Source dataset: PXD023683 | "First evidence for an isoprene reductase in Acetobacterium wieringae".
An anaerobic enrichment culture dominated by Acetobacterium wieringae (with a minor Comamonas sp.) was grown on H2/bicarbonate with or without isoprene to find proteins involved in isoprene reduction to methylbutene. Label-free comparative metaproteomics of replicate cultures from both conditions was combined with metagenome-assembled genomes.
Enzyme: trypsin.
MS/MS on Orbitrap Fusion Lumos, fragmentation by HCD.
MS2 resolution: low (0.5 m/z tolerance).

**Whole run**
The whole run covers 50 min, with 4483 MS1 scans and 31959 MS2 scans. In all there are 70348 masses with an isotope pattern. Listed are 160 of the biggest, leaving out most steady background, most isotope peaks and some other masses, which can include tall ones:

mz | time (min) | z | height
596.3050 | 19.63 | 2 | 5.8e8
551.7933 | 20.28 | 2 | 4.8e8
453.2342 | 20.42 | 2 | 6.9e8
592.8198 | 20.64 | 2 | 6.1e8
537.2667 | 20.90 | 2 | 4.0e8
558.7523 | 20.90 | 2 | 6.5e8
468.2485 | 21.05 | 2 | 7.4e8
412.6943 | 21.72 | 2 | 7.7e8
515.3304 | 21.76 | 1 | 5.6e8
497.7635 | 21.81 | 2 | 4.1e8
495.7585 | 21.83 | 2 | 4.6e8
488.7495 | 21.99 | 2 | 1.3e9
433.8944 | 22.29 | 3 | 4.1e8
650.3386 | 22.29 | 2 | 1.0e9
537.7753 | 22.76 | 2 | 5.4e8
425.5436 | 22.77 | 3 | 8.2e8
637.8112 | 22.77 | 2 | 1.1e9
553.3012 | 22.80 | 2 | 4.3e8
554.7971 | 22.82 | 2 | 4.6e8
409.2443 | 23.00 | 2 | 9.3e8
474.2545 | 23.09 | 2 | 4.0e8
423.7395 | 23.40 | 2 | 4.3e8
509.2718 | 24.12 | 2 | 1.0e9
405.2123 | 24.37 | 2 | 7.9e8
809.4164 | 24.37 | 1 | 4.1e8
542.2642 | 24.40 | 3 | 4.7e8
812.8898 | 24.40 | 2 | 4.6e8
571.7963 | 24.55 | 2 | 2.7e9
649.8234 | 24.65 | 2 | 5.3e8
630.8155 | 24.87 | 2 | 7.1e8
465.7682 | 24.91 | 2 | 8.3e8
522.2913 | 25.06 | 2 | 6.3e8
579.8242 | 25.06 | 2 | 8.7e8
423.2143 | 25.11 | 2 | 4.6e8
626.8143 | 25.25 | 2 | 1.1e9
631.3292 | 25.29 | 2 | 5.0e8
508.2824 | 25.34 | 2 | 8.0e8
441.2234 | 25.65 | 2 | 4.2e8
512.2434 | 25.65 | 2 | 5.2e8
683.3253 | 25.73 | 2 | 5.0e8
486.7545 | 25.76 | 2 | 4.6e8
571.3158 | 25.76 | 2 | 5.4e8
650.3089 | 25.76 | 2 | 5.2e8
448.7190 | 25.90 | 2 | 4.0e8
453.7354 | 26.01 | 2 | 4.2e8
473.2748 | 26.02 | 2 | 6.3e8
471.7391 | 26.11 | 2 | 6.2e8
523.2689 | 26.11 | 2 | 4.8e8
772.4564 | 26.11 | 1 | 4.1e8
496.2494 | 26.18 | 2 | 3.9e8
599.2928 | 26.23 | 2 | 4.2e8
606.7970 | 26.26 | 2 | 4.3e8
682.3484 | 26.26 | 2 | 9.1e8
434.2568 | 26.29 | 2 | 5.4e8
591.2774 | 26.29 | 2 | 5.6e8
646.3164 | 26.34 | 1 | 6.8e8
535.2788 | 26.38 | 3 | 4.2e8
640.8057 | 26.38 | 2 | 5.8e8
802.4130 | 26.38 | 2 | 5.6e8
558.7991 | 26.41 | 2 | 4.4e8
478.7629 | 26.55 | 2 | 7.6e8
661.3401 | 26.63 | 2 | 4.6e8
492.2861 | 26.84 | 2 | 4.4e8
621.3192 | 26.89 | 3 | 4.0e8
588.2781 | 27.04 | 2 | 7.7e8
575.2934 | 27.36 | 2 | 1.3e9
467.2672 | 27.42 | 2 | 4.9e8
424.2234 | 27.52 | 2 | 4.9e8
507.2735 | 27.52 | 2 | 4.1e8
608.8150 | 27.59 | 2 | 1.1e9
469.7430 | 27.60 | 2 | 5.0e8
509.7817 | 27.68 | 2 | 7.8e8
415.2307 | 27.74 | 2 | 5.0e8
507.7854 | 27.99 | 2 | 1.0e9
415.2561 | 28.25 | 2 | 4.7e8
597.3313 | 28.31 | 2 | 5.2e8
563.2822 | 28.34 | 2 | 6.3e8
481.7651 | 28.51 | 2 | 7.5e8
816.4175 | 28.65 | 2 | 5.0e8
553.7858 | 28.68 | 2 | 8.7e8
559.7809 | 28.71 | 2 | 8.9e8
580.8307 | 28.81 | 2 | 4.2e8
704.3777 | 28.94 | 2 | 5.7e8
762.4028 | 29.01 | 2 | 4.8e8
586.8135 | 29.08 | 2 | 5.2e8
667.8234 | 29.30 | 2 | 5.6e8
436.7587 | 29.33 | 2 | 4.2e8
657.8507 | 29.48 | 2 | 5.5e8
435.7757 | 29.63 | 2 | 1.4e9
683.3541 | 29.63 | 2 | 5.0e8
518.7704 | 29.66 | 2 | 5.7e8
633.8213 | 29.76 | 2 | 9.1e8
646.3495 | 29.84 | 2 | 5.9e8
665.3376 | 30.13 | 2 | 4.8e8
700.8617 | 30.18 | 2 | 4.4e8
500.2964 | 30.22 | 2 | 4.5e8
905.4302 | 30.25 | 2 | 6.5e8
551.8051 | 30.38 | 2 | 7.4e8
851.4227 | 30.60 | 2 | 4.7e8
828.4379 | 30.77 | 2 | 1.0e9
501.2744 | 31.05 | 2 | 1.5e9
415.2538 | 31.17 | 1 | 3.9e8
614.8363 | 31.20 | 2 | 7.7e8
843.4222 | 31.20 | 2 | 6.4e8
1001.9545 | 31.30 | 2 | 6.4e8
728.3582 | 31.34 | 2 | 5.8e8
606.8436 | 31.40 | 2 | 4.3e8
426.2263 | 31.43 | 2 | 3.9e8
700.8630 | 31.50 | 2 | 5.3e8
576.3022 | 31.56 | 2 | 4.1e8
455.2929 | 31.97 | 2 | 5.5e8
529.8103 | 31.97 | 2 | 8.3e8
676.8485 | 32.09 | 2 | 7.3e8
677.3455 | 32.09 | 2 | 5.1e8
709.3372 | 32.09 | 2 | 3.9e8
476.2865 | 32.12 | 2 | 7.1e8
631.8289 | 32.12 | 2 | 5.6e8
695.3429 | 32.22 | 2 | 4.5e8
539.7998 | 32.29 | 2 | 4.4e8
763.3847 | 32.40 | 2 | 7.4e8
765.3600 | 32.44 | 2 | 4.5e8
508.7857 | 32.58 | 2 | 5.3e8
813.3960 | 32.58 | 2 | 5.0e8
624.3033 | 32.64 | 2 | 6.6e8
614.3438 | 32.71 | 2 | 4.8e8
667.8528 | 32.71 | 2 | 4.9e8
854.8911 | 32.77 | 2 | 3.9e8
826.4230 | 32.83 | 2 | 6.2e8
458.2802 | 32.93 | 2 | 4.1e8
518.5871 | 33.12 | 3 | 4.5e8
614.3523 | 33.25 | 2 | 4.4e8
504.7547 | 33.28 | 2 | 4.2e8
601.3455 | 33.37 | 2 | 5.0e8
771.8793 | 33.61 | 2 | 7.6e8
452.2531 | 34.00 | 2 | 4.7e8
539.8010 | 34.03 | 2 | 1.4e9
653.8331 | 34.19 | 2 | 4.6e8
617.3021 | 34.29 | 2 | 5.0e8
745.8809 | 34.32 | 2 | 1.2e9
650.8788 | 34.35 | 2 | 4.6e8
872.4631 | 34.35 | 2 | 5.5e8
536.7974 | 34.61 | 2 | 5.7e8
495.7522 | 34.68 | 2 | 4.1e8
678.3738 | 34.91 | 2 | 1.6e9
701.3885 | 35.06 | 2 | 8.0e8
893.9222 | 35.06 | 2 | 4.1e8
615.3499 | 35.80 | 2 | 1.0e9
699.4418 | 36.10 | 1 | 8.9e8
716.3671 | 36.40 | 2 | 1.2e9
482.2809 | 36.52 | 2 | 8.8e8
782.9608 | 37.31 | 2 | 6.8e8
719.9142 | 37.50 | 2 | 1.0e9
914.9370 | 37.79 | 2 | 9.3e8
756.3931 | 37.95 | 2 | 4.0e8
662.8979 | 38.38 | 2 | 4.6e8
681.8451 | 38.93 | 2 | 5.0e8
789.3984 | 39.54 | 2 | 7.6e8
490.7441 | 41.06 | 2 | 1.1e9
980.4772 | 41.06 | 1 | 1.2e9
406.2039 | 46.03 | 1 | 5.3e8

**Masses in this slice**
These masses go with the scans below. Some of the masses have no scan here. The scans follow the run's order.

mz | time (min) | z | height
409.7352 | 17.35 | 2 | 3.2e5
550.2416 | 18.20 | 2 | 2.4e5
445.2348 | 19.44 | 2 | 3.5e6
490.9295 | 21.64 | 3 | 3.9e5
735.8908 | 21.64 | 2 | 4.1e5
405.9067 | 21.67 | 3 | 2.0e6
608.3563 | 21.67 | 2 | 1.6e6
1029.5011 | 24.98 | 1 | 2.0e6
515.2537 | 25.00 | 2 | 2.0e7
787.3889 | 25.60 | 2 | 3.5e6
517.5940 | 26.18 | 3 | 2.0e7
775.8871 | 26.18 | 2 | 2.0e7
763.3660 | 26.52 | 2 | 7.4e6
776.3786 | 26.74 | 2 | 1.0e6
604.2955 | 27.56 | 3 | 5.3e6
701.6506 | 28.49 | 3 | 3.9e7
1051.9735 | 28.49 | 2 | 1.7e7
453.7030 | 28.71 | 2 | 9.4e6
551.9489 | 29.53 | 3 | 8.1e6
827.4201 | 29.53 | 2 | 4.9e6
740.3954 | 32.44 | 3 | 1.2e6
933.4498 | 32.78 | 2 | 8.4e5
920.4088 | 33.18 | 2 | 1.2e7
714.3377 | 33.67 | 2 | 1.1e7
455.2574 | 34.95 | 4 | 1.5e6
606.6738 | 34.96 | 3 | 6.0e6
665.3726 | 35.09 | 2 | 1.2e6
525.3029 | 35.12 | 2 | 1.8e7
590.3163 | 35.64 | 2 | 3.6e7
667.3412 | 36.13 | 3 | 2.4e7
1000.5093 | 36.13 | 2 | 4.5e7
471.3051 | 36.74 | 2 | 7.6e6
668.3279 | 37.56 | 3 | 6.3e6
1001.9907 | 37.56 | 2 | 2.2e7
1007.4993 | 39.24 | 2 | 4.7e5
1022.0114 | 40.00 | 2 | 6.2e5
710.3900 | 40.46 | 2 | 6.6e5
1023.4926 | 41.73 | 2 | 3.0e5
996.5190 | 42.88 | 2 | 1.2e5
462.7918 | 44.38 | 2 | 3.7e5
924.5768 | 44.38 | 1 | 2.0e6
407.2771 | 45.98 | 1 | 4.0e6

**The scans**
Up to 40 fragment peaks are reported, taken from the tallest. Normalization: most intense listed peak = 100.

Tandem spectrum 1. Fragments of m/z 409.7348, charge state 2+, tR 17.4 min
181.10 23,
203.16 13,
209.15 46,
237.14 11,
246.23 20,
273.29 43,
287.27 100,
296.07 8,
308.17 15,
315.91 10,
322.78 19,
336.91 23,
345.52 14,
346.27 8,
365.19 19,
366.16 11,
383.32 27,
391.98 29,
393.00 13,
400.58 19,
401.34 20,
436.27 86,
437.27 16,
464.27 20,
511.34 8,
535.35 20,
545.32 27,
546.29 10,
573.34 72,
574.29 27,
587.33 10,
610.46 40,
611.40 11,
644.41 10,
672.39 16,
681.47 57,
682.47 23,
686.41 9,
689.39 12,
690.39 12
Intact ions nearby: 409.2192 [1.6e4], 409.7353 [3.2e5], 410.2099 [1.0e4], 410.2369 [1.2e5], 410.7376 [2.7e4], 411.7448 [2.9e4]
Peak annotations: b5^2+ at 287.27 | b4 at 436.27 | b5 at 573.34 | y6 at 681.47 | b2 at 209.15 | y5 at 610.46 | b5 M+1 at 574.29 | y3 at 383.32 | a2 at 181.10 | y6 M+1 at 682.47 | y2 at 246.23 | b6 at 672.39 | b4 M+1 at 437.27 | b3 at 308.17 | y5 M+1 at 611.40 | a6 at 644.41 | y4 at 511.34
Proposed peptide: HAVQHVK [high, 99%]

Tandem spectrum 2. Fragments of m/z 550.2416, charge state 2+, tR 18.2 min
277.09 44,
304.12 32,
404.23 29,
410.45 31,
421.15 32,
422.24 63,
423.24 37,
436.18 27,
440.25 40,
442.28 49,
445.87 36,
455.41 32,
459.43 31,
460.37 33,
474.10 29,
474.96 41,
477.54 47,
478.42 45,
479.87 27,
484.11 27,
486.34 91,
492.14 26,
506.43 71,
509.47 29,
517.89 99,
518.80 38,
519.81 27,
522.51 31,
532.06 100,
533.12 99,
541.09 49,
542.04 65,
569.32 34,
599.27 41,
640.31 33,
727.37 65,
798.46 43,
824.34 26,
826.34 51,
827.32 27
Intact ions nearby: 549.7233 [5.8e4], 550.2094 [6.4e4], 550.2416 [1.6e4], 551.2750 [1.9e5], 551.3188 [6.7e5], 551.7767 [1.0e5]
Peak annotations: y6 at 727.37 | y3-H2O at 422.24 | p-H2O^2+ at 541.09 | y7 at 798.46 | y3 at 440.25 | y4 at 569.32 | y5 at 640.31
Proposed peptide: GDEASAEQHR [fairly high, 90%]

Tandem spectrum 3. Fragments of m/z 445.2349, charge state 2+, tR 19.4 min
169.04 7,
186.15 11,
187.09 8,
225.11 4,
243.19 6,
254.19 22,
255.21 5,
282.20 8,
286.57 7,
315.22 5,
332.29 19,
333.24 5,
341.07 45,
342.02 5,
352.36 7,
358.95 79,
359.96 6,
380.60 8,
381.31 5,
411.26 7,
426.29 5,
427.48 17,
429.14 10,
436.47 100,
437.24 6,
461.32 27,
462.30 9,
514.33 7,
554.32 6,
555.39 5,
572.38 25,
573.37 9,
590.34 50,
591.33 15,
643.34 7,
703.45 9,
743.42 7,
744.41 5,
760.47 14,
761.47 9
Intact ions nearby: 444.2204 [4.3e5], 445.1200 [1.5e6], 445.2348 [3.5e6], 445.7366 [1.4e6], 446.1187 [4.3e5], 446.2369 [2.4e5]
Peak annotations: p-H2O^2+ at 436.47 | y5 at 590.34 | y4 at 461.32 | y5-H2O at 572.38 | y3 at 332.29 | y5 M+1 at 591.33 | y7 at 760.47 | b4 at 429.14 | y6 at 703.45 | y4 M+1 at 462.30 | b2 at 187.09 | b3-H2O at 282.20 | b4-H2O at 411.26 | y6^2+ at 352.36 | b2-H2O at 169.04 | y3-NH3 at 315.22
Proposed peptide: EGIEEGKK [high, 99%]

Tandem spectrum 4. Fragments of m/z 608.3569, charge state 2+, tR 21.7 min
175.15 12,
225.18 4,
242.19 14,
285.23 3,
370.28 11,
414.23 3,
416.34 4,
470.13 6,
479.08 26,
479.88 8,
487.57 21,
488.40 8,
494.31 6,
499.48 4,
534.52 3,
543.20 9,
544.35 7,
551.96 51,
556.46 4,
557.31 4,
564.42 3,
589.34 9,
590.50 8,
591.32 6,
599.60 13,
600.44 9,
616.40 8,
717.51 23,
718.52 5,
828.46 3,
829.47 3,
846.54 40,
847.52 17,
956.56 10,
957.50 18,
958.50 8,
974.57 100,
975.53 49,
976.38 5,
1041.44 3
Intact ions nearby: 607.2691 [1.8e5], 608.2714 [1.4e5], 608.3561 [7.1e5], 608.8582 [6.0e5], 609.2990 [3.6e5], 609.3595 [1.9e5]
Peak annotations: y8 at 974.57 | y9^2+ at 551.96 | y8 M+1 at 975.53 | y7 at 846.54 | y6 at 717.51 | y4 or y8^2+ at 487.57 | y8-NH3 at 957.50 | y7 M+1 at 847.52 | b2 at 242.19 | p-H2O^2+ at 599.60 | y1 at 175.15 | b3 at 370.28 | y8-H2O at 956.56 | y8-NH3 M+1 at 958.50 | y5 at 616.40 | y6 M+1 at 718.52 | b2-NH3 at 225.18 | b4 at 499.48 | y3 at 416.34 | y7-NH3 at 829.47 | y7-H2O at 828.46 | y2-H2O at 285.23
Proposed peptide: LKQETEALKR [high, 99%]

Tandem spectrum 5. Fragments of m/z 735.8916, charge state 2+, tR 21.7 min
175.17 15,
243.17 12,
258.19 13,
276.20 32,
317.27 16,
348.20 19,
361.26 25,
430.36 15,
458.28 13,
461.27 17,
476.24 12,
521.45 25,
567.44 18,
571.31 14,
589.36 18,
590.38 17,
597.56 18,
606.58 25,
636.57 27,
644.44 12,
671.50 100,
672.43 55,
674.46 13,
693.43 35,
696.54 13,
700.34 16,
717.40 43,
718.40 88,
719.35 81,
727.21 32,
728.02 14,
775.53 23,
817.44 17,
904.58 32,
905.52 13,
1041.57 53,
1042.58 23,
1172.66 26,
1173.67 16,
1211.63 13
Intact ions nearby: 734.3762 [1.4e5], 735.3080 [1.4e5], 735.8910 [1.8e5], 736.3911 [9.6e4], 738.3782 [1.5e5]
Peak annotations: y9 at 1041.57 | y8 at 904.58 | p-H2O^2+ at 727.21 | y11^2+ at 636.57 | y10 at 1172.66 | y9^2+ at 521.45 | b11^2+ at 606.58 | y9 M+1 at 1042.58 | y7 at 775.53 | b5 at 567.44 | y3 at 317.27 | y10 M+1 at 1173.67 | b4 at 430.36 | b6 at 696.54 | b11 at 1211.63 | y8 M+1 at 905.52 | y6 at 674.46 | y2-NH3 at 243.17
Proposed peptide: KAVMHETQTQGIK [high, 99%]

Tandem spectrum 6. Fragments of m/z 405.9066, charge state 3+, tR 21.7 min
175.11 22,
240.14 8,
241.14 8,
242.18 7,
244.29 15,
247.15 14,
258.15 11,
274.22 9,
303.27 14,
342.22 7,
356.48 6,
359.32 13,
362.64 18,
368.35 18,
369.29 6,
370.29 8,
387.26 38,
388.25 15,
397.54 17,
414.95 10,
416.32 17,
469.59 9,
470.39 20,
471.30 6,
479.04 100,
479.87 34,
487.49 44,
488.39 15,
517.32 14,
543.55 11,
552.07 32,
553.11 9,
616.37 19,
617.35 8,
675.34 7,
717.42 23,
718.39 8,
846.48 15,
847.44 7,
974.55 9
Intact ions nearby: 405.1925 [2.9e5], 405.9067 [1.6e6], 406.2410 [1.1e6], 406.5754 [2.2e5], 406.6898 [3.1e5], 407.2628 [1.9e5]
The same neutral mass as scan 4, in a different charge state and at about the same time. Recurring here: that scan's b3, y1, y3, y5, y6, y7, y8 and y9^2+.
Peak annotations: y4 at 487.49 | y9^2+ at 552.07 | y6 at 717.42 | y1 at 175.11 | y4-NH3 at 470.39 | y5 at 616.37 | y9^3+ at 368.35 | y3 at 416.32 | y4 M+1 at 488.39 | y7 at 846.48 | y4^2+ at 244.29 | y2 at 303.27 | y6^2+ at 359.32 | y7-H2O^2+ at 414.95 | y8 at 974.55 | y6^3+ at 240.14 | y6 M+1 at 718.39 | b3 at 370.29 | y5 M+1 at 617.35 | y7 M+1 at 847.44 | a3 at 342.22
Proposed peptide: LKQETEALKR [high, 99%]

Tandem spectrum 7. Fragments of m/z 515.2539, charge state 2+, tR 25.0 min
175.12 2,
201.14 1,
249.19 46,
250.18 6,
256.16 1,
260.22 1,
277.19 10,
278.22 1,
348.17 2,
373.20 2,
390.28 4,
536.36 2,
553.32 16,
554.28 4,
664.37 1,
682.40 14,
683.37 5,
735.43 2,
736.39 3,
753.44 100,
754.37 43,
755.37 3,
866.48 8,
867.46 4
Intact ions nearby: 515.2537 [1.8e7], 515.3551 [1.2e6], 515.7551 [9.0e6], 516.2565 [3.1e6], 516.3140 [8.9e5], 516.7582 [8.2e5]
Peak annotations: y6 at 753.44 | a2 at 249.19 | y6 M+1 at 754.37 | y4 at 553.32 | y5 at 682.40 | b2 at 277.19 | y7 at 866.48 | y5 M+1 at 683.37 | y7 M+1 at 867.46 | y4 M+1 at 554.28 | y3 at 390.28 | y6-NH3 at 736.39 | b3 at 348.17 | y1 at 175.12 | y3-NH3 at 373.20 | y6-H2O at 735.43 | y5-H2O at 664.37
Proposed peptide: YIAEYSQR [high, 99%]

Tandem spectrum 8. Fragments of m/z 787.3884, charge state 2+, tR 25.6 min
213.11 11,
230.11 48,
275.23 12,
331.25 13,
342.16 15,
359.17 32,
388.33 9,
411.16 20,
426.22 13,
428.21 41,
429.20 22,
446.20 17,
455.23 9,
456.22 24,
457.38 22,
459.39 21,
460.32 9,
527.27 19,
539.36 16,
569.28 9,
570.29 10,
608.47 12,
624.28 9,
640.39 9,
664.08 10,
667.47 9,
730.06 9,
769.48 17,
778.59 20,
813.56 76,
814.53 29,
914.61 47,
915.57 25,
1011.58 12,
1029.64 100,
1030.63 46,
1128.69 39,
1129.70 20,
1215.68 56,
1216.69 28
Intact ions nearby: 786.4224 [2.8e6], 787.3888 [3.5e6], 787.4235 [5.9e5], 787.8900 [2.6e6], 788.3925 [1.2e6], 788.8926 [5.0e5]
Peak annotations: y9 at 1029.64 | y7 at 813.56 | y11 at 1215.68 | b2 at 230.11 | y8 at 914.61 | y9 M+1 at 1030.63 | b4-H2O at 428.21 | y10 at 1128.69 | b3 at 359.17 | y7 M+1 at 814.53 | y11 M+1 at 1216.69 | y8 M+1 at 915.57 | y4 at 459.39 | y10 M+1 at 1129.70 | p-H2O^2+ at 778.59 | b5-H2O at 527.27 | b4 at 446.20 | b3-NH3 at 342.16 | a3 at 331.25 | y2 at 275.23 | y9-H2O at 1011.58 | y11^2+ at 608.47 | b2-NH3 at 213.11 | y12-H2O^2+ at 664.08 | y3 at 388.33 | y4 M+1 at 460.32 | y13^2+ at 730.06
Proposed peptide: DNESVDTPQEALKK [high, 99%]

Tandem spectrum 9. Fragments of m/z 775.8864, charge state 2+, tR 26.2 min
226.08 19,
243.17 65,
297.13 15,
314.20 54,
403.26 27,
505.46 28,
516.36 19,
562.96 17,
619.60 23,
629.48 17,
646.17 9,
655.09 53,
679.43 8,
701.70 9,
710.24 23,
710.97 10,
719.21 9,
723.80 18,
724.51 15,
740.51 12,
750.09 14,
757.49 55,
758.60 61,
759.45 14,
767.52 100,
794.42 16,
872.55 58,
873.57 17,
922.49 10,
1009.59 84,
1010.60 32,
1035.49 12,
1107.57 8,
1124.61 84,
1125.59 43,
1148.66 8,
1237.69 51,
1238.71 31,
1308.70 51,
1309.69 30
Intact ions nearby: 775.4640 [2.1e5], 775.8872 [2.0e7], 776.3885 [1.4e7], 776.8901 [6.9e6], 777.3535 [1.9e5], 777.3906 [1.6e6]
Peak annotations: y9 at 1124.61 | y8 at 1009.59 | b2 at 243.17 | y7 at 872.55 | y6 at 757.49 | b3 at 314.20 | y11^2+ at 655.09 | y11 at 1308.70 | y10 at 1237.69 | y9 M+1 at 1125.59 | y8 M+1 at 1010.60 | y10 M+1 at 1238.71 | y11 M+1 at 1309.69 | y8^2+ at 505.46 | y3 at 403.26 | y10^2+ at 619.60 | y4 at 516.36 | b2-NH3 at 226.08 | y9^2+ at 562.96 | y5 at 629.48 | y7 M+1 at 873.57 | b7 at 794.42 | b3-NH3 at 297.13 | b9 at 1035.49 | y6-NH3 at 740.51 | b8 at 922.49 | y12^2+ at 719.21 | b6 at 679.43 | b10 at 1148.66 | y9-NH3 at 1107.57
Proposed peptide: NQALDHDQLINNR [high, 99%]

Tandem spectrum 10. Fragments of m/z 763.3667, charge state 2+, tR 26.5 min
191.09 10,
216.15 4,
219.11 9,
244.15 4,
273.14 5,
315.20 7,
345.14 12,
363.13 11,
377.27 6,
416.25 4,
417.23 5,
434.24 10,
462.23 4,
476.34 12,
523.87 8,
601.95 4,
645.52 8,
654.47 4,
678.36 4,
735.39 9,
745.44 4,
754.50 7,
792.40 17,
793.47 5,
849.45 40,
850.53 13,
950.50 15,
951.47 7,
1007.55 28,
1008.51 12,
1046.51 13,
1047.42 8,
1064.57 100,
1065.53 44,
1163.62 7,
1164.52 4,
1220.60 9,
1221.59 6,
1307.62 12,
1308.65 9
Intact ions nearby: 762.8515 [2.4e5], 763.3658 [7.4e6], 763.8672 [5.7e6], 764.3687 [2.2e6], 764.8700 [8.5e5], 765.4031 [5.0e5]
Peak annotations: y12 at 1064.57 | y12 M+1 at 1065.53 | y9 at 849.45 | y11 at 1007.55 | y8 at 792.40 | y10 at 950.50 | y9 M+1 at 850.53 | y12-H2O at 1046.51 | y11 M+1 at 1008.51 | y15 at 1307.62 | b4-H2O at 345.14 | y4 at 476.34 | b4 at 363.13 | a5 at 434.24 | a2 at 191.09 | y14 at 1220.60 | b2 at 219.11 | y15 M+1 at 1308.65 | y7 at 735.39 | y15-H2O^2+ at 645.52 | y12-H2O^2+ at 523.87 | y13 at 1163.62 | y10 M+1 at 951.47 | p-H2O^2+ at 754.50 | y14 M+1 at 1221.59 | y3 at 377.27 | y8 M+1 at 793.47 | y13 M+1 at 1164.52 | y6 at 678.36 | y14-H2O^2+ at 601.95 | y15^2+ at 654.47 | b5 at 462.23 | y9-H2O^2+ at 416.25
Proposed peptide: AFSGVGGTGGGSDVTTR [high, 99%]

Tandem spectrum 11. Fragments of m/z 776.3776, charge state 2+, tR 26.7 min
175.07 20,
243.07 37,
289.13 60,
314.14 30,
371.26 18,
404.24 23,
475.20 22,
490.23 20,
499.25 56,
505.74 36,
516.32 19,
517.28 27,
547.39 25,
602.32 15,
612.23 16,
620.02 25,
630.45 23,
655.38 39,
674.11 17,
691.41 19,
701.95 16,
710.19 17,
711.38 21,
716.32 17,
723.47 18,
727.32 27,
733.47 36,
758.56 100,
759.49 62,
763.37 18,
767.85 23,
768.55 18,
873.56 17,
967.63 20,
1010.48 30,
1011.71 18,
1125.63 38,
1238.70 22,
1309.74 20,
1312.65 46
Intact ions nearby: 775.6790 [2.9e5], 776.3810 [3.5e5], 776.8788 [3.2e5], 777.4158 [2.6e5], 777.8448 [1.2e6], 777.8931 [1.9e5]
Relative to scan 9, this peptide measures about 0.98 Da heavier. The peaks in common include that scan's b2, b3, y8^2+, y10^2+ and y11^2+.
Peak annotations: y6 at 758.56 | y6 M+1 at 759.49 | y2 at 289.13 | y4-H2O at 499.25 | y11^2+ at 655.38 | y9 at 1125.63 | b2 at 243.07 | y8^2+ at 505.74 | y8 at 1010.48 | b3 at 314.14 | y4 at 517.28 | y10^2+ at 620.02 | y3 at 404.24 | y5 at 630.45 | y10 at 1238.70 | y1 at 175.07 | y11 at 1309.74 | y7 at 873.56 | y5-H2O at 612.23
Proposed peptide: NQALDHDQLIN[+0.9840]NR [fairly high, 90%]; NQALDHDQLINN[+0.9840]R [very low, 5%]

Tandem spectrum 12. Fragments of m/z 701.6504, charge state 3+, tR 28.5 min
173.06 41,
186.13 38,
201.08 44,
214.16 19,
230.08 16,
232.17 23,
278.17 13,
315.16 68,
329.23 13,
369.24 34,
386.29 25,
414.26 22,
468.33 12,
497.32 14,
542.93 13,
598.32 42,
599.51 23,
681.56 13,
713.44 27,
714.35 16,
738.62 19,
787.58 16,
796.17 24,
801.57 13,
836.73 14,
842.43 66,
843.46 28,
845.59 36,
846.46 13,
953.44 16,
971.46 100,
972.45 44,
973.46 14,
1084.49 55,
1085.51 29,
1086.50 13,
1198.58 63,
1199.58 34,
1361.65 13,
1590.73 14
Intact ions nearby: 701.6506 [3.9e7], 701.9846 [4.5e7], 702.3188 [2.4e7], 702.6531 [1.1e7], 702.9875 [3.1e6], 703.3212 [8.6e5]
Peak annotations: y8 at 971.46 | b3 at 315.16 | y7 at 842.43 | y10 at 1198.58 | y9 at 1084.49 | b2 at 201.08 | y8 M+1 at 972.45 | y5 at 598.32 | a2 at 173.06 | y14^2+ at 845.59 | y3 at 369.24 | y10 M+1 at 1199.58 | y9 M+1 at 1085.51 | y7 M+1 at 843.46 | y6 at 713.44 | a4 at 386.29 | y13^2+ at 796.17 | y2 at 232.17 | b4 at 414.26 | y2-H2O at 214.16 | y12^2+ at 738.62 | y8-H2O at 953.44 | y6 M+1 at 714.35 | y13 at 1590.73 | y4 at 497.32 | y11 at 1361.65 | y11^2+ at 681.56 | y9^2+ at 542.93
Proposed peptide: AENVVDNYNLEEDTQHGR [high, 99%]

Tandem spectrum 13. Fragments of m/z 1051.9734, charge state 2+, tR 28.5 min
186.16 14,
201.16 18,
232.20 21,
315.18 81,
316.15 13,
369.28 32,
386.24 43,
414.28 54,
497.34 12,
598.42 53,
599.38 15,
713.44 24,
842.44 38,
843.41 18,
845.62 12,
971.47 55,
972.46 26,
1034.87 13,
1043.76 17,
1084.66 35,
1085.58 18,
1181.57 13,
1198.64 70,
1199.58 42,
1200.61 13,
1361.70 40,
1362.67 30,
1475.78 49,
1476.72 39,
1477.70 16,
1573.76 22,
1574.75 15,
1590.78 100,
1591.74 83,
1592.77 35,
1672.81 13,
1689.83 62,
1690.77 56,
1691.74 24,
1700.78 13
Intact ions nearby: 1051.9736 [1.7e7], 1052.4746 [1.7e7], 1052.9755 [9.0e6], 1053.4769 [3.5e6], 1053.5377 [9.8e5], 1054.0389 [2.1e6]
Same neutral mass as scan 12, at another charge and at about the same time. The peaks in common include scan 12's y6, y7, y8, y9, y10, y11, y13 and y14^2+.
Peak annotations: y13 at 1590.78 | y13 M+1 at 1591.74 | b3 at 315.18 | y10 at 1198.64 | y14 at 1689.83 | y14 M+1 at 1690.77 | y8 at 971.47 | b4 at 414.28 | y5 at 598.42 | y12 at 1475.78 | a4 at 386.24 | y10 M+1 at 1199.58 | y11 at 1361.70 | y12 M+1 at 1476.72 | y7 at 842.44 | y9 at 1084.66 | y3 at 369.28 | y11 M+1 at 1362.67 | y8 M+1 at 972.46 | y6 at 713.44 | y13-NH3 at 1573.76 | y2 at 232.20 | y9 M+1 at 1085.58 | b2 at 201.16 | y7 M+1 at 843.41 | y5 M+1 at 599.38 | y13-NH3 M+1 at 1574.75 | y14-NH3 at 1672.81 | y10-NH3 at 1181.57 | y14^2+ at 845.62 | y4 at 497.34
Proposed peptide: AENVVDNYNLEEDTQHGR [high, 99%]

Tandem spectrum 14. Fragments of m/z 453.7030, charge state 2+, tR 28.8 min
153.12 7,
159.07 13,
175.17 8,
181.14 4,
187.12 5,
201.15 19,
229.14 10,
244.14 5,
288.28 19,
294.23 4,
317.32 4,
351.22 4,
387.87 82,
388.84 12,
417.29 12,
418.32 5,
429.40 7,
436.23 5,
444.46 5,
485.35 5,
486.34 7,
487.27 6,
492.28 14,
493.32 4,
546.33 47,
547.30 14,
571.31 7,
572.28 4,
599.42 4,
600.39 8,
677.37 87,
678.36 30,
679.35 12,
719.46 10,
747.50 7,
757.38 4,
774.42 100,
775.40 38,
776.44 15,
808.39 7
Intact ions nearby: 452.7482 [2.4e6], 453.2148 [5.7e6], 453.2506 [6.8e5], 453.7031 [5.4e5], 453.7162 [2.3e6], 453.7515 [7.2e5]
Peak annotations: nothing assigned
Proposed peptide: no reliable match

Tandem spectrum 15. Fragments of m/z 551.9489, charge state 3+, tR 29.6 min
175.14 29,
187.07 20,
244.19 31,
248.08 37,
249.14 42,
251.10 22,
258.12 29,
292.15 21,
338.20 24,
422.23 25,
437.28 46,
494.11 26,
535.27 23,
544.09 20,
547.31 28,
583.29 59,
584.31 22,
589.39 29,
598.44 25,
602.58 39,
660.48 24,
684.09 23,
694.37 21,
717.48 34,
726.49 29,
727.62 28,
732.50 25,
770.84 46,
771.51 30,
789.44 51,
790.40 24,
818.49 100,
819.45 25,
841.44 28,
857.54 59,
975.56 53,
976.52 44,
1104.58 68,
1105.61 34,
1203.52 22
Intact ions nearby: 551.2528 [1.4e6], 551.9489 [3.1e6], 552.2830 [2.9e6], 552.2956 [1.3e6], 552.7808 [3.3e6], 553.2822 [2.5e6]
Peak annotations: y9 at 1104.58 | y8 at 975.56 | y6 at 789.44 | y13^2+ at 770.84 | y10^2+ at 602.58 | y9 M+1 at 1105.61 | y1 at 175.14 | y4 at 547.31 | y6 M+1 at 790.40 | y5 at 660.48 | y11^2+ at 684.09 | y10 at 1203.52
Proposed peptide: ISSYVESVEIDEKR [high, 99%]

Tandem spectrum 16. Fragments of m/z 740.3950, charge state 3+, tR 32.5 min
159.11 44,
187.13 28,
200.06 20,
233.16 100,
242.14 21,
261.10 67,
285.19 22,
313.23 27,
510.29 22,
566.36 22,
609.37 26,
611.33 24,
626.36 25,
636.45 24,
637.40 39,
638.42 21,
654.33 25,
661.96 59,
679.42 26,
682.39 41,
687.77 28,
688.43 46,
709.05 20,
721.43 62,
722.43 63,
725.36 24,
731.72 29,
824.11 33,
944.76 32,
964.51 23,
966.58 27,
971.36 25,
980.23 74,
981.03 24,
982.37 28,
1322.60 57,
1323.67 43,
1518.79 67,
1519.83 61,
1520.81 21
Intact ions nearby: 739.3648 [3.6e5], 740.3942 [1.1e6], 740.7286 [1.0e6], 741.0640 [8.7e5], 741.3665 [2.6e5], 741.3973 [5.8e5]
Peak annotations: a2 at 233.16 | y19^2+ at 980.23 | b2 at 261.10 | y14 at 1518.79 | y14 M+1 at 1519.83 | y12^2+ at 661.96 | y12 at 1322.60 | y12 M+1 at 1323.67 | y6 at 682.39 | y15^2+ at 824.11 | y18^2+ at 944.76 | y9 at 982.37 | y19-H2O^2+ or y19-NH3^2+ at 971.36 | y5 at 611.33 | y9-H2O at 964.51 | y4 at 510.29
Proposed peptide: FLAGALKPVPQDNSVATYAEK [fairly high, 90%]

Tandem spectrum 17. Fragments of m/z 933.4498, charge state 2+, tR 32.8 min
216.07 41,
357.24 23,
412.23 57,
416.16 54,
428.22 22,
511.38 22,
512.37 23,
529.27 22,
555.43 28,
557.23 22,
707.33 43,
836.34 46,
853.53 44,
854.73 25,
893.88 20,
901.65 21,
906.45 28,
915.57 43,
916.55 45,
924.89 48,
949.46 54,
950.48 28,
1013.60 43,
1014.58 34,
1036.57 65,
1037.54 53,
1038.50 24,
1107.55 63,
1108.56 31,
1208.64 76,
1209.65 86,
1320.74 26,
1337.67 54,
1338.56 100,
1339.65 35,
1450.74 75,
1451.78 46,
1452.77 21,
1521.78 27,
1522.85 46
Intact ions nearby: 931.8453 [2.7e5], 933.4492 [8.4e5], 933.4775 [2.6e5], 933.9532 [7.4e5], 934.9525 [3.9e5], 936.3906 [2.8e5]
Peak annotations: y11 at 1208.64 | y13 at 1450.74 | y9 at 1036.57 | y10 at 1107.55 | y8 at 949.46 | b4 at 416.16 | y12 at 1337.67 | y9 M+1 at 1037.54 | y7 at 836.34 | y13 M+1 at 1451.78 | y6 at 707.33 | b2 at 216.07 | y10 M+1 at 1108.56 | y8 M+1 at 950.48 | y14 at 1521.78 | b5-NH3 at 512.37 | b5 at 529.27 | b5-H2O at 511.38
Proposed peptide: NTEALETASLEQATMTR [high, 99%]

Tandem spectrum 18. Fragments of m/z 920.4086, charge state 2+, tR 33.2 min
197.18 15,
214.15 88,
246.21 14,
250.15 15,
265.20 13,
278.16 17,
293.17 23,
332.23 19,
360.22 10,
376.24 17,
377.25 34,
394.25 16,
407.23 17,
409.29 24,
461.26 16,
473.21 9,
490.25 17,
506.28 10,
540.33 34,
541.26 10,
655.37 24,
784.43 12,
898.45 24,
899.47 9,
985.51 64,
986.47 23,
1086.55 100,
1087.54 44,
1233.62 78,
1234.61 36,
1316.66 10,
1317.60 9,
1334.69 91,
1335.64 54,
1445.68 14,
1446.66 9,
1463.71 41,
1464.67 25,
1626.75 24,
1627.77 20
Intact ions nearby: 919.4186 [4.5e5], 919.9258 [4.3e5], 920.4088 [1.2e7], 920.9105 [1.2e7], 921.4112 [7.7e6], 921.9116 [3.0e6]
Peak annotations: y9 at 1086.55 | y11 at 1334.69 | b2 at 214.15 | y10 at 1233.62 | y8 at 985.51 | y11 M+1 at 1335.64 | y9 M+1 at 1087.54 | y12 at 1463.71 | y10 M+1 at 1234.61 | y4 at 540.33 | b3 at 377.25 | y12 M+1 at 1464.67 | y13 at 1626.75 | y3 at 409.29 | y7 at 898.45 | y5 at 655.37 | y8 M+1 at 986.47 | y13 M+1 at 1627.77 | b2-NH3 at 197.18 | y2 at 246.21 | y12-H2O at 1445.68 | y6 at 784.43 | y11-H2O at 1316.66 | b4 at 506.28 | y4 M+1 at 541.26 | b3-NH3 at 360.22 | y7 M+1 at 899.47
Proposed peptide: VNYETFTSNEDMYVK [high, 99%]

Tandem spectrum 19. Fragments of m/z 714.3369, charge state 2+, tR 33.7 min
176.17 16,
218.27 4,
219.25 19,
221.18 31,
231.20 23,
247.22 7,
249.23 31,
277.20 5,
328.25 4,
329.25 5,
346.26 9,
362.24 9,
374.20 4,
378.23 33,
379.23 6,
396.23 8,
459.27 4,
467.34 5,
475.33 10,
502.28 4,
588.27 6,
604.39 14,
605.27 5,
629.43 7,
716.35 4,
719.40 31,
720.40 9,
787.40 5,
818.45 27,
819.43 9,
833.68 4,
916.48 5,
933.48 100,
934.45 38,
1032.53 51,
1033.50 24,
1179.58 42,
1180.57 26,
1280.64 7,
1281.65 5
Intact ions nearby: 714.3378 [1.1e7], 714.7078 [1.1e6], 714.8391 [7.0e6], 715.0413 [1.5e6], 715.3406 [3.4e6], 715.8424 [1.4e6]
Peak annotations: y8 at 933.48 | y9 at 1032.53 | y10 at 1179.58 | y8 M+1 at 934.45 | b3-H2O at 378.23 | y6 at 719.40 | a2 at 221.18 | b2 at 249.23 | y7 at 818.45 | y10 M+1 at 1180.57 | y9 M+1 at 1033.50 | b2-H2O at 231.20 | y5 at 604.39 | y4 at 475.33 | y7 M+1 at 819.43 | y6 M+1 at 720.40 | y3 at 346.26 | b3 at 396.23 | y11 at 1280.64 | y3-NH3 at 329.25 | y5 M+1 at 605.27 | y8-NH3 at 916.48 | b11 at 1281.65 | y2 at 218.27 | y3-H2O at 328.25
Proposed peptide: FTFVDVDEEQAK [high, 99%]

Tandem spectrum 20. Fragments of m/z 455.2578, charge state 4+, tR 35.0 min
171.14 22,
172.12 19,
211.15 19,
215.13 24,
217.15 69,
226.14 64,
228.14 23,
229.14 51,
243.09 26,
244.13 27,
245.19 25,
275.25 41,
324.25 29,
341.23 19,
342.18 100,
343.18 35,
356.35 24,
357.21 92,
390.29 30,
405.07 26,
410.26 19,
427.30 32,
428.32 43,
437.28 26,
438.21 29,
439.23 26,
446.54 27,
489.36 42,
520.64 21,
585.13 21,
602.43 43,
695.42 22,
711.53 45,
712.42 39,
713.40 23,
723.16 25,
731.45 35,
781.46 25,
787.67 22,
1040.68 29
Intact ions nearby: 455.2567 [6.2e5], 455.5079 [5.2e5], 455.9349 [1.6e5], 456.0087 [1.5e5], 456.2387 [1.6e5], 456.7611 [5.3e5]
Peak annotations: a2 at 217.15 | y5 at 602.43 | y4 at 489.36 | y2 at 275.25 | y6 at 731.45 | y3 at 390.29 | b7^2+ at 438.21 | y9 at 1040.68 | y12^2+ at 723.16 | y13^2+ at 787.67 | y10^2+ at 585.13
Proposed peptide: MIEFEKPVIEIVDKK [high, 99%]

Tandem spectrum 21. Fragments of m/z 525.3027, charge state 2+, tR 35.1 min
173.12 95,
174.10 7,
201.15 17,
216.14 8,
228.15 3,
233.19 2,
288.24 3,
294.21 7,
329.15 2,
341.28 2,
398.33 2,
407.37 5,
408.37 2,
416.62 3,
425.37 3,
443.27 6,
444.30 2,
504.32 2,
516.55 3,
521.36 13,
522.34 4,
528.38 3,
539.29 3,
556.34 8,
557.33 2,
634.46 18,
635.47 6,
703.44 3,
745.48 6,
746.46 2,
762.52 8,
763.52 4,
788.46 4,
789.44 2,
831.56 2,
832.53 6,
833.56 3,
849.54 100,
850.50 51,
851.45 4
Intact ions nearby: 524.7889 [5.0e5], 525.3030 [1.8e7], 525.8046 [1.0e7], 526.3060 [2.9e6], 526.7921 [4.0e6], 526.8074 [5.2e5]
Peak annotations: y7 at 849.54 | a2 at 173.12 | y7 M+1 at 850.50 | y5 at 634.46 | b2 at 201.15 | y4 at 521.36 | y6 at 762.52 | y2 at 294.21 | y5 M+1 at 635.47 | y7-NH3 at 832.53 | y6-NH3 at 745.48 | y3 at 407.37 | y4 M+1 at 522.34 | y6 M+1 at 763.52 | y7^2+ at 425.37 | b3 at 288.24 | y7-NH3 M+1 at 833.56 | y7-H2O at 831.56 | y6-NH3 M+1 at 746.46 | b4-H2O at 398.33 | y4-NH3 at 504.32
Proposed peptide: SISQINLFK [high, 99%]

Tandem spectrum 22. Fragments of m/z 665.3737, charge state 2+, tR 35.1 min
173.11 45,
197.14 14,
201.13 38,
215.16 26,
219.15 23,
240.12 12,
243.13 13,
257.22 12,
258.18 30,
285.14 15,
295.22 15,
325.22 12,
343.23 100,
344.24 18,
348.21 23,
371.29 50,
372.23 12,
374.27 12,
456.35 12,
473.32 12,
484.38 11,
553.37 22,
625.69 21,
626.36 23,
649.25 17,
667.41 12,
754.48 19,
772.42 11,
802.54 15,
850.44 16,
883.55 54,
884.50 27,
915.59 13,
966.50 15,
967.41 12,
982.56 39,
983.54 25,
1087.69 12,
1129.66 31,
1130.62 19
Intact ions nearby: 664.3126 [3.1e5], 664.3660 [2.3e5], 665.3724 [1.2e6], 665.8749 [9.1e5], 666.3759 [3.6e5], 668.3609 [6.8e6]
Peak annotations: y3 at 343.23 | y8 at 883.55 | a2 at 173.11 | y9 at 982.56 | b2 at 201.13 | y10 at 1129.66 | y8 M+1 at 884.50 | y9 M+1 at 983.54 | b3 at 348.21 | y5 at 553.37 | y7 at 754.48 | y10 M+1 at 1130.62 | y4 at 456.35 | y3-H2O at 325.22 | y6 at 667.41
Proposed peptide: SLFVESNPIPVK [high, 99%]

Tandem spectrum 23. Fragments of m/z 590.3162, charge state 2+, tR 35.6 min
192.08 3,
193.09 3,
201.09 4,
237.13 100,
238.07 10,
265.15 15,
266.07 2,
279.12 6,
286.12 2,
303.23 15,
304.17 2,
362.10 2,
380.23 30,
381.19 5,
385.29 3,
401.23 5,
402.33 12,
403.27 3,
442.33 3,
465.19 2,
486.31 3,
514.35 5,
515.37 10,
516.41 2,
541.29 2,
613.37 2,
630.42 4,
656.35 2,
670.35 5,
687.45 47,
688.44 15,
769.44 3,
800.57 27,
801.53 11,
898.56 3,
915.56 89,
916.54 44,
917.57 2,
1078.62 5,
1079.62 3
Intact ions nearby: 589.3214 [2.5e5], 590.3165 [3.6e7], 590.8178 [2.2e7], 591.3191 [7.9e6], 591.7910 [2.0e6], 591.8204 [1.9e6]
Peak annotations: a2 at 237.13 | y9 at 915.56 | y7 at 687.45 | y9 M+1 at 916.54 | b3 at 380.23 | y8 at 800.57 | b2 at 265.15 | y3 at 303.23 | y7 M+1 at 688.44 | y4 at 402.33 | y8 M+1 at 801.53 | y5 at 515.37 | y10 at 1078.62 | y7-NH3 at 670.35 | b3 M+1 at 381.19 | y6 at 630.42 | y4-NH3 at 385.29 | y10 M+1 at 1079.62 | y9-NH3 at 898.56 | y4 M+1 at 403.27 | b3-H2O at 362.10 | y5 M+1 at 516.41 | y6-NH3 at 613.37 | a4 at 465.19
Proposed peptide: TYDIGDIVGVK [high, 99%]

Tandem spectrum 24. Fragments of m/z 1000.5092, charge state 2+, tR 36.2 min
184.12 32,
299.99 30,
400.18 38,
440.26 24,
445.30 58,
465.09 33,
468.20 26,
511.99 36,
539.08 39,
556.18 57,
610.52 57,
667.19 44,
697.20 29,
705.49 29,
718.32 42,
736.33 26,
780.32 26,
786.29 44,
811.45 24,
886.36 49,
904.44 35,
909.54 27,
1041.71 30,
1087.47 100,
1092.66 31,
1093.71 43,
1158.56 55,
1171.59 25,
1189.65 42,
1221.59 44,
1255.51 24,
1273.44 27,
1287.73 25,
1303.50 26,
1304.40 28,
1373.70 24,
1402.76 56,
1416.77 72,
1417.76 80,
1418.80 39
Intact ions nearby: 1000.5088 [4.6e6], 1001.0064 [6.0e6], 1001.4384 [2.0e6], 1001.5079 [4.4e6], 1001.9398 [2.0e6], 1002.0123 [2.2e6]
Peak annotations: y13 at 1416.77 | y4 at 445.30 | y7 at 718.32 | a4 at 400.18 | y8 at 904.44 | b3 at 299.99 | b7 at 697.20 | y12 at 1303.50 | b5-NH3 at 468.20 | y11-NH3 at 1171.59
Proposed peptide: ALDQGVIDQGVWDSAGLQK [fairly high, 90%]

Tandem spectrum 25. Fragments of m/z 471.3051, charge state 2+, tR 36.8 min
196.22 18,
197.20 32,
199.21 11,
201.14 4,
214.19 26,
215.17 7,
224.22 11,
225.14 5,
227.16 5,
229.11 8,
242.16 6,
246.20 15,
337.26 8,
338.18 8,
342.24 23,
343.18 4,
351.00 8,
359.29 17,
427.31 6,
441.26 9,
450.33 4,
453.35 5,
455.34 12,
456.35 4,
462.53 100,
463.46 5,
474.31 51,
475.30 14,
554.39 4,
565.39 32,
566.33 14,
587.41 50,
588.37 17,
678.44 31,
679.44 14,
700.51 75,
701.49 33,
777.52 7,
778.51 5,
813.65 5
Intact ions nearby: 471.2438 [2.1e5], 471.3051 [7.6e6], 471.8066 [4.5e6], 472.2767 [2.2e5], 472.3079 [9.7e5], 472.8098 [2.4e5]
Peak annotations: p-H2O^2+ at 462.53 | y6 at 700.51 | y4 at 474.31 | y5 at 587.41 | y6 M+1 at 701.49 | b5-H2O at 565.39 | b6-H2O at 678.44 | a2 at 214.19 | y3-NH3 at 342.24 | y3 at 359.29 | y5 M+1 at 588.37 | y2 at 246.20 | y4 M+1 at 475.30 | b2-H2O at 224.22 | b3-H2O at 337.26 | y6^2+ at 351.00 | b7-H2O at 777.52 | b2 at 242.16 | y7 at 813.65 | b4-H2O at 450.33
Proposed peptide: QILIDLVK [high, 99%]

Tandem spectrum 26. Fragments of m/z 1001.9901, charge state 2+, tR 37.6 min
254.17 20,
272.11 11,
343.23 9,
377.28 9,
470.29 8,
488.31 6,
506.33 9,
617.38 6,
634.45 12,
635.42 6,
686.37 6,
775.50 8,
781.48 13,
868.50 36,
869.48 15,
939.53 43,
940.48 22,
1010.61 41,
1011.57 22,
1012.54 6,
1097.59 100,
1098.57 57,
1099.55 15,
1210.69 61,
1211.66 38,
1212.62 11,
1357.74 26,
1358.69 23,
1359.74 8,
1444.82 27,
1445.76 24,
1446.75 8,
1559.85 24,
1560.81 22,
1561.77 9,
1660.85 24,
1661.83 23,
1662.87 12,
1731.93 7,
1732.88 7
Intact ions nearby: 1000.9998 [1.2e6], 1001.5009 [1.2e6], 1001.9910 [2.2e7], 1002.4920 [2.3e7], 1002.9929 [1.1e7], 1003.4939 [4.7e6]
Peak annotations: y10 at 1097.59 | y11 at 1210.69 | y10 M+1 at 1098.57 | y8 at 939.53 | y9 at 1010.61 | y11 M+1 at 1211.66 | y7 at 868.50 | y13 at 1444.82 | y12 at 1357.74 | y14 at 1559.85 | y15 at 1660.85 | y13 M+1 at 1445.76 | y15 M+1 at 1661.83 | y12 M+1 at 1358.69 | y14 M+1 at 1560.81 | y9 M+1 at 1011.57 | y8 M+1 at 940.48 | b3-H2O at 254.17 | y7 M+1 at 869.48 | y6 at 781.48 | y5 at 634.45 | b3 at 272.11 | y3 at 377.28 | y4 at 506.33 | b4 at 343.23 | b8-H2O at 775.50 | y16 at 1731.93 | y16 M+1 at 1732.88 | y4-H2O at 488.31 | y5-NH3 at 617.38 | y5 M+1 at 635.42
Proposed peptide: ASLATDSFLSAASFQETTR [high, 99%]

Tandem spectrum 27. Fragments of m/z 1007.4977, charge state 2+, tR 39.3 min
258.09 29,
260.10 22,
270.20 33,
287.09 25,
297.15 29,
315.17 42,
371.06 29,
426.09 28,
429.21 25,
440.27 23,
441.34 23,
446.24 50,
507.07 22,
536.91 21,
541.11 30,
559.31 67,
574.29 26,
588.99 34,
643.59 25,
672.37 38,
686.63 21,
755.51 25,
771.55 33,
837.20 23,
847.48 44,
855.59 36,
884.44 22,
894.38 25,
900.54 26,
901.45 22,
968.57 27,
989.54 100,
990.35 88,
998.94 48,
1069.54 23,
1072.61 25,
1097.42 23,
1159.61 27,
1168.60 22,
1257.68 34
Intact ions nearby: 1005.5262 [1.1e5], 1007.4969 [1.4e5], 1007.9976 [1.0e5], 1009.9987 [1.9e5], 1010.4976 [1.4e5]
Peak annotations: y5 at 559.31 | y4 at 446.24 | p-H2O^2+ at 998.94 | b2 at 315.17 | y6 at 672.37 | y11 at 1257.68 | y7 at 771.55 | b2-H2O at 297.15 | b3-NH3 at 426.09 | y8 at 900.54 | a2 at 287.09 | y4-NH3 at 429.21 | b9-NH3 at 1097.42
Proposed peptide: QWQENADEIEVLLNQGK [high, 99%]

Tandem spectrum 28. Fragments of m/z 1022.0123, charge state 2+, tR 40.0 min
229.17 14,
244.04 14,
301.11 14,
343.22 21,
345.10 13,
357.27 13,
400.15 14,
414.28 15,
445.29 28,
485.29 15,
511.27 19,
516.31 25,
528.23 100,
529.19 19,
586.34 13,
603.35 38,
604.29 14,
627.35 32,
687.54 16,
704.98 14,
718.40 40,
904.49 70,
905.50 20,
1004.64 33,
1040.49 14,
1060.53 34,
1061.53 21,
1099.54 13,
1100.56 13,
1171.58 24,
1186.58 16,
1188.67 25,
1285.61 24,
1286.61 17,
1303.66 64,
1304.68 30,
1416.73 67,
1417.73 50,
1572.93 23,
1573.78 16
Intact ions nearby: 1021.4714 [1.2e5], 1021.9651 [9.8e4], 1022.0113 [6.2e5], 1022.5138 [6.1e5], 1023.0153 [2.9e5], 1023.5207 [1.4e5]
Compared with scan 24, this peptide measures about 43.01 Da heavier. Recurring here: that scan's y4, y7, y8, y12 and y13. Shifted by that mass: scan 24's b3 to 343.22.
Peak annotations: b5 at 528.23 | y8 at 904.49 | y13 at 1416.73 | y12 at 1303.66 | y13 M+1 at 1417.73 | y7 at 718.40 | y6 at 603.35 | y10 at 1060.53 | b6 at 627.35 | y12 M+1 at 1304.68 | y4 at 445.29 | y11 at 1188.67 | y5 at 516.31 | y12-H2O at 1285.61 | y11-NH3 at 1171.58 | y15 at 1572.93 | y10 M+1 at 1061.53 | b3 at 343.22 | y8 M+1 at 905.50 | b5-NH3 at 511.27 | b5 M+1 at 529.19 | y15 M+1 at 1573.78 | b10 at 1040.49 | y6 M+1 at 604.29 | y6-NH3 at 586.34
Proposed peptide: [+43.0058]-ALDQGVIDQGVWDSAGLQK [medium, 65%]; anything else [very low, 35%]

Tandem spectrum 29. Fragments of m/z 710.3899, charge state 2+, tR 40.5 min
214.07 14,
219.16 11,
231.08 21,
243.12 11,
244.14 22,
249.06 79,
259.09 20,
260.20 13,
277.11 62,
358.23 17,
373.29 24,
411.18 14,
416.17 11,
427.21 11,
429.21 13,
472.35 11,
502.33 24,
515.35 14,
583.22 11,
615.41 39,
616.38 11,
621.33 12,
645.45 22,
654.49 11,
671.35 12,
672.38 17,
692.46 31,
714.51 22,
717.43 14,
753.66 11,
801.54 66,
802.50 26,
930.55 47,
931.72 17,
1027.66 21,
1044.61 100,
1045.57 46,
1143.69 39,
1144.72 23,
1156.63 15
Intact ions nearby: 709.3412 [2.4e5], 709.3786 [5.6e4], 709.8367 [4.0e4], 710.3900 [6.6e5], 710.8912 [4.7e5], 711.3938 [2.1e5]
Peak annotations: y9 at 1044.61 | a2 at 249.06 | y7 at 801.54 | b2 at 277.11 | y8 at 930.55 | y9 M+1 at 1045.57 | y10 at 1143.69 | y5 at 615.41 | y7 M+1 at 802.50 | y4 at 502.33 | y3 at 373.29 | y10 M+1 at 1144.72 | y6 at 714.51 | y9-NH3 at 1027.66 | b2-H2O at 259.09 | b3-H2O or y6^2+ at 358.23 | y8 M+1 at 931.72 | y2 at 260.20 | b4-H2O at 472.35 | y5 M+1 at 616.38
Proposed peptide: EFVNESVLELIK [high, 99%]

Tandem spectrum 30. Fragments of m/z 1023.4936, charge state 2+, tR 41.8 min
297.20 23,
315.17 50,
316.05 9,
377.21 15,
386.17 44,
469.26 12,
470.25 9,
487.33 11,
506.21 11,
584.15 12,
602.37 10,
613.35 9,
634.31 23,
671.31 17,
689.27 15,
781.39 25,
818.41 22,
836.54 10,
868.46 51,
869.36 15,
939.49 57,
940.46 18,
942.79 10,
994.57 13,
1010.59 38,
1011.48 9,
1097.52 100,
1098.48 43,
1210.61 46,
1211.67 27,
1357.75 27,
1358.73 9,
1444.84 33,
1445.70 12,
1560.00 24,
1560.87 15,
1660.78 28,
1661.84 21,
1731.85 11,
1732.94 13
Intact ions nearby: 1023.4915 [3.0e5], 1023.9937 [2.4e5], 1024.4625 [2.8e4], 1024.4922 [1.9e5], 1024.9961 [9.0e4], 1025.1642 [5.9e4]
Against scan 26, the neutral mass is about 43.01 Da heavier. The peaks in common include scan 26's y8, y9, y10, y11, y12, y13, y15 and y16. Moved by the same mass: scan 26's b3 to 315.17, b4 to 386.17.
Peak annotations: y10 at 1097.52 | y8 at 939.49 | y7 at 868.46 | b3 at 315.17 | y11 at 1210.61 | b4 at 386.17 | y10 M+1 at 1098.48 | y9 at 1010.59 | y13 at 1444.84 | y15 at 1660.78 | y12 at 1357.75 | y11 M+1 at 1211.67 | y6 at 781.39 | b3-H2O at 297.20 | y5 at 634.31 | b8-H2O at 818.41 | y15 M+1 at 1661.84 | y8 M+1 at 940.46 | b7-H2O at 671.31 | y3 at 377.21 | y7 M+1 at 869.36 | b7 at 689.27 | y16 M+1 at 1732.94 | b6-H2O at 584.15 | y13 M+1 at 1445.70 | b5-H2O at 469.26 | b5 at 487.33 | y16 at 1731.85 | y4 at 506.21 | b6 at 602.37 | b8 at 836.54 | y9 M+1 at 1011.48 | y12 M+1 at 1358.73
Proposed peptide: [+43.0058]-ASLATDSFLSAASFQETTR [fairly high, 85%]; anything else [very low, 15%]

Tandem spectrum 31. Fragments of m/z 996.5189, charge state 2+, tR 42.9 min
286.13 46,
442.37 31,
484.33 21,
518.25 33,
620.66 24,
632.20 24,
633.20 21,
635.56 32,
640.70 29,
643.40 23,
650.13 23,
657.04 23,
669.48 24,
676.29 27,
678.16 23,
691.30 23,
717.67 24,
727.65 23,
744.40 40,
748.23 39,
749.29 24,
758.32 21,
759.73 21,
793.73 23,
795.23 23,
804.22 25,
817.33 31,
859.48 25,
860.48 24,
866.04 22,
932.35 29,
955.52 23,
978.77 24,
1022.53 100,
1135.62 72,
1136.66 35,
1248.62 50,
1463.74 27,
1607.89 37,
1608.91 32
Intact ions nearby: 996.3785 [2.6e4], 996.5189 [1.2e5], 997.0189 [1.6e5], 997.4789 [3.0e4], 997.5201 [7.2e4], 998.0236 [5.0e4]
Peak annotations: y8 at 1022.53 | y9 at 1135.62 | y10 or b12 at 1248.62 | b3 at 286.13 | y6 or b8 at 744.40 | y14 at 1607.89 | y9 M+1 at 1136.66 | y4 at 518.25 | y14 M+1 at 1608.91 | b5 at 442.37 | y12 at 1463.74 | y7 at 859.48
Proposed peptide: GLDVGSSQIIYDLLNEQK [high, 99%]

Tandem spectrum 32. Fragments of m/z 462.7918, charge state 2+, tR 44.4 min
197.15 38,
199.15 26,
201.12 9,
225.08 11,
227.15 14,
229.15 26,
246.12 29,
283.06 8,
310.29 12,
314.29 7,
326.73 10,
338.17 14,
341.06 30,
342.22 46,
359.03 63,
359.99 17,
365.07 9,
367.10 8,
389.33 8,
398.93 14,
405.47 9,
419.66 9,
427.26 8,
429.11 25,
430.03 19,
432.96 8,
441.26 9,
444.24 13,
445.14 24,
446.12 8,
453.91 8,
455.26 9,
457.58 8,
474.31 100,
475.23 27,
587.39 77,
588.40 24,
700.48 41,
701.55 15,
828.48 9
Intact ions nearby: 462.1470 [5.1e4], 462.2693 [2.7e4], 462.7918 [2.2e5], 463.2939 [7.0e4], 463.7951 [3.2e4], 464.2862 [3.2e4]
Against scan 25, the neutral mass is about 17.03 Da lighter. Recurring here: that scan's y2, y4, y5 and y6. Shifted by that mass: scan 25's b2 to 225.08.
Peak annotations: y4 at 474.31 | y5 at 587.39 | y3-NH3 or y6-H2O^2+ at 342.22 | y6 at 700.48 | a2 at 197.15 | y2 at 246.12 | y4 M+1 at 475.23 | y2-NH3 at 229.15 | y5 M+1 at 588.40 | y6 M+1 at 701.55 | b3 at 338.17 | a3 at 310.29 | b2 at 225.08 | p-H2O^2+ at 453.91
Proposed peptide: [-17.0265]-QILIDLVK [high, 99%]

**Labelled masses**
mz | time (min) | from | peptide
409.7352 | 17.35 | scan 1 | HAVQHVK
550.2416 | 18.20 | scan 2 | GDEASAEQHR
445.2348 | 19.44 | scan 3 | EGIEEGKK
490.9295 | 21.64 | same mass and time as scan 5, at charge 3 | KAVMHETQTQGIK
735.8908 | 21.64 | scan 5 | KAVMHETQTQGIK
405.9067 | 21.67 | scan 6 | LKQETEALKR
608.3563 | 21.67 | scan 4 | LKQETEALKR
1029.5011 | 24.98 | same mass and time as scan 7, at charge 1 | YIAEYSQR
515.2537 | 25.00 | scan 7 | YIAEYSQR
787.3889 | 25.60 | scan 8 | DNESVDTPQEALKK
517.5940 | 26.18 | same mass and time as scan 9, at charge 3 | NQALDHDQLINNR
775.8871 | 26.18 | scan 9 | NQALDHDQLINNR
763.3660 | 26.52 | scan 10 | AFSGVGGTGGGSDVTTR
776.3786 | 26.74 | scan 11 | NQALDHDQLIN[+0.9840]NR (site uncertain)
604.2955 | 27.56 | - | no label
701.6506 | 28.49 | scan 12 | AENVVDNYNLEEDTQHGR
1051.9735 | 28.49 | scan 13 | AENVVDNYNLEEDTQHGR
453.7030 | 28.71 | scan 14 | no label
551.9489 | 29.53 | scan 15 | ISSYVESVEIDEKR
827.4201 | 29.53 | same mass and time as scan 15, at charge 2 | ISSYVESVEIDEKR
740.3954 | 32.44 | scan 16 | FLAGALKPVPQDNSVATYAEK
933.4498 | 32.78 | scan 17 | NTEALETASLEQATMTR
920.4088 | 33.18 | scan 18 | VNYETFTSNEDMYVK
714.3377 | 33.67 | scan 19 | FTFVDVDEEQAK
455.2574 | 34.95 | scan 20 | MIEFEKPVIEIVDKK
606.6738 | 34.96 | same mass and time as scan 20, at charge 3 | MIEFEKPVIEIVDKK
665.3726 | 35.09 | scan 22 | SLFVESNPIPVK
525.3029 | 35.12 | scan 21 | SISQINLFK
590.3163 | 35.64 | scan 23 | TYDIGDIVGVK
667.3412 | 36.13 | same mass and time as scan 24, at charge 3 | ALDQGVIDQGVWDSAGLQK
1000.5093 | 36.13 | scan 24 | ALDQGVIDQGVWDSAGLQK
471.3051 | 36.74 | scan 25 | QILIDLVK
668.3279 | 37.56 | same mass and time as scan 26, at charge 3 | ASLATDSFLSAASFQETTR
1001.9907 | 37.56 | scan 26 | ASLATDSFLSAASFQETTR
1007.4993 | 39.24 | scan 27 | QWQENADEIEVLLNQGK
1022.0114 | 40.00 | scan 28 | [+43.0058]-ALDQGVIDQGVWDSAGLQK (uncertain)
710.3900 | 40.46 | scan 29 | EFVNESVLELIK
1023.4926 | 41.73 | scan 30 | [+43.0058]-ASLATDSFLSAASFQETTR
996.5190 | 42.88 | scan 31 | GLDVGSSQIIYDLLNEQK
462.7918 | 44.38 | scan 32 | [-17.0265]-QILIDLVK
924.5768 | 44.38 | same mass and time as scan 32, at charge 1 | [-17.0265]-QILIDLVK
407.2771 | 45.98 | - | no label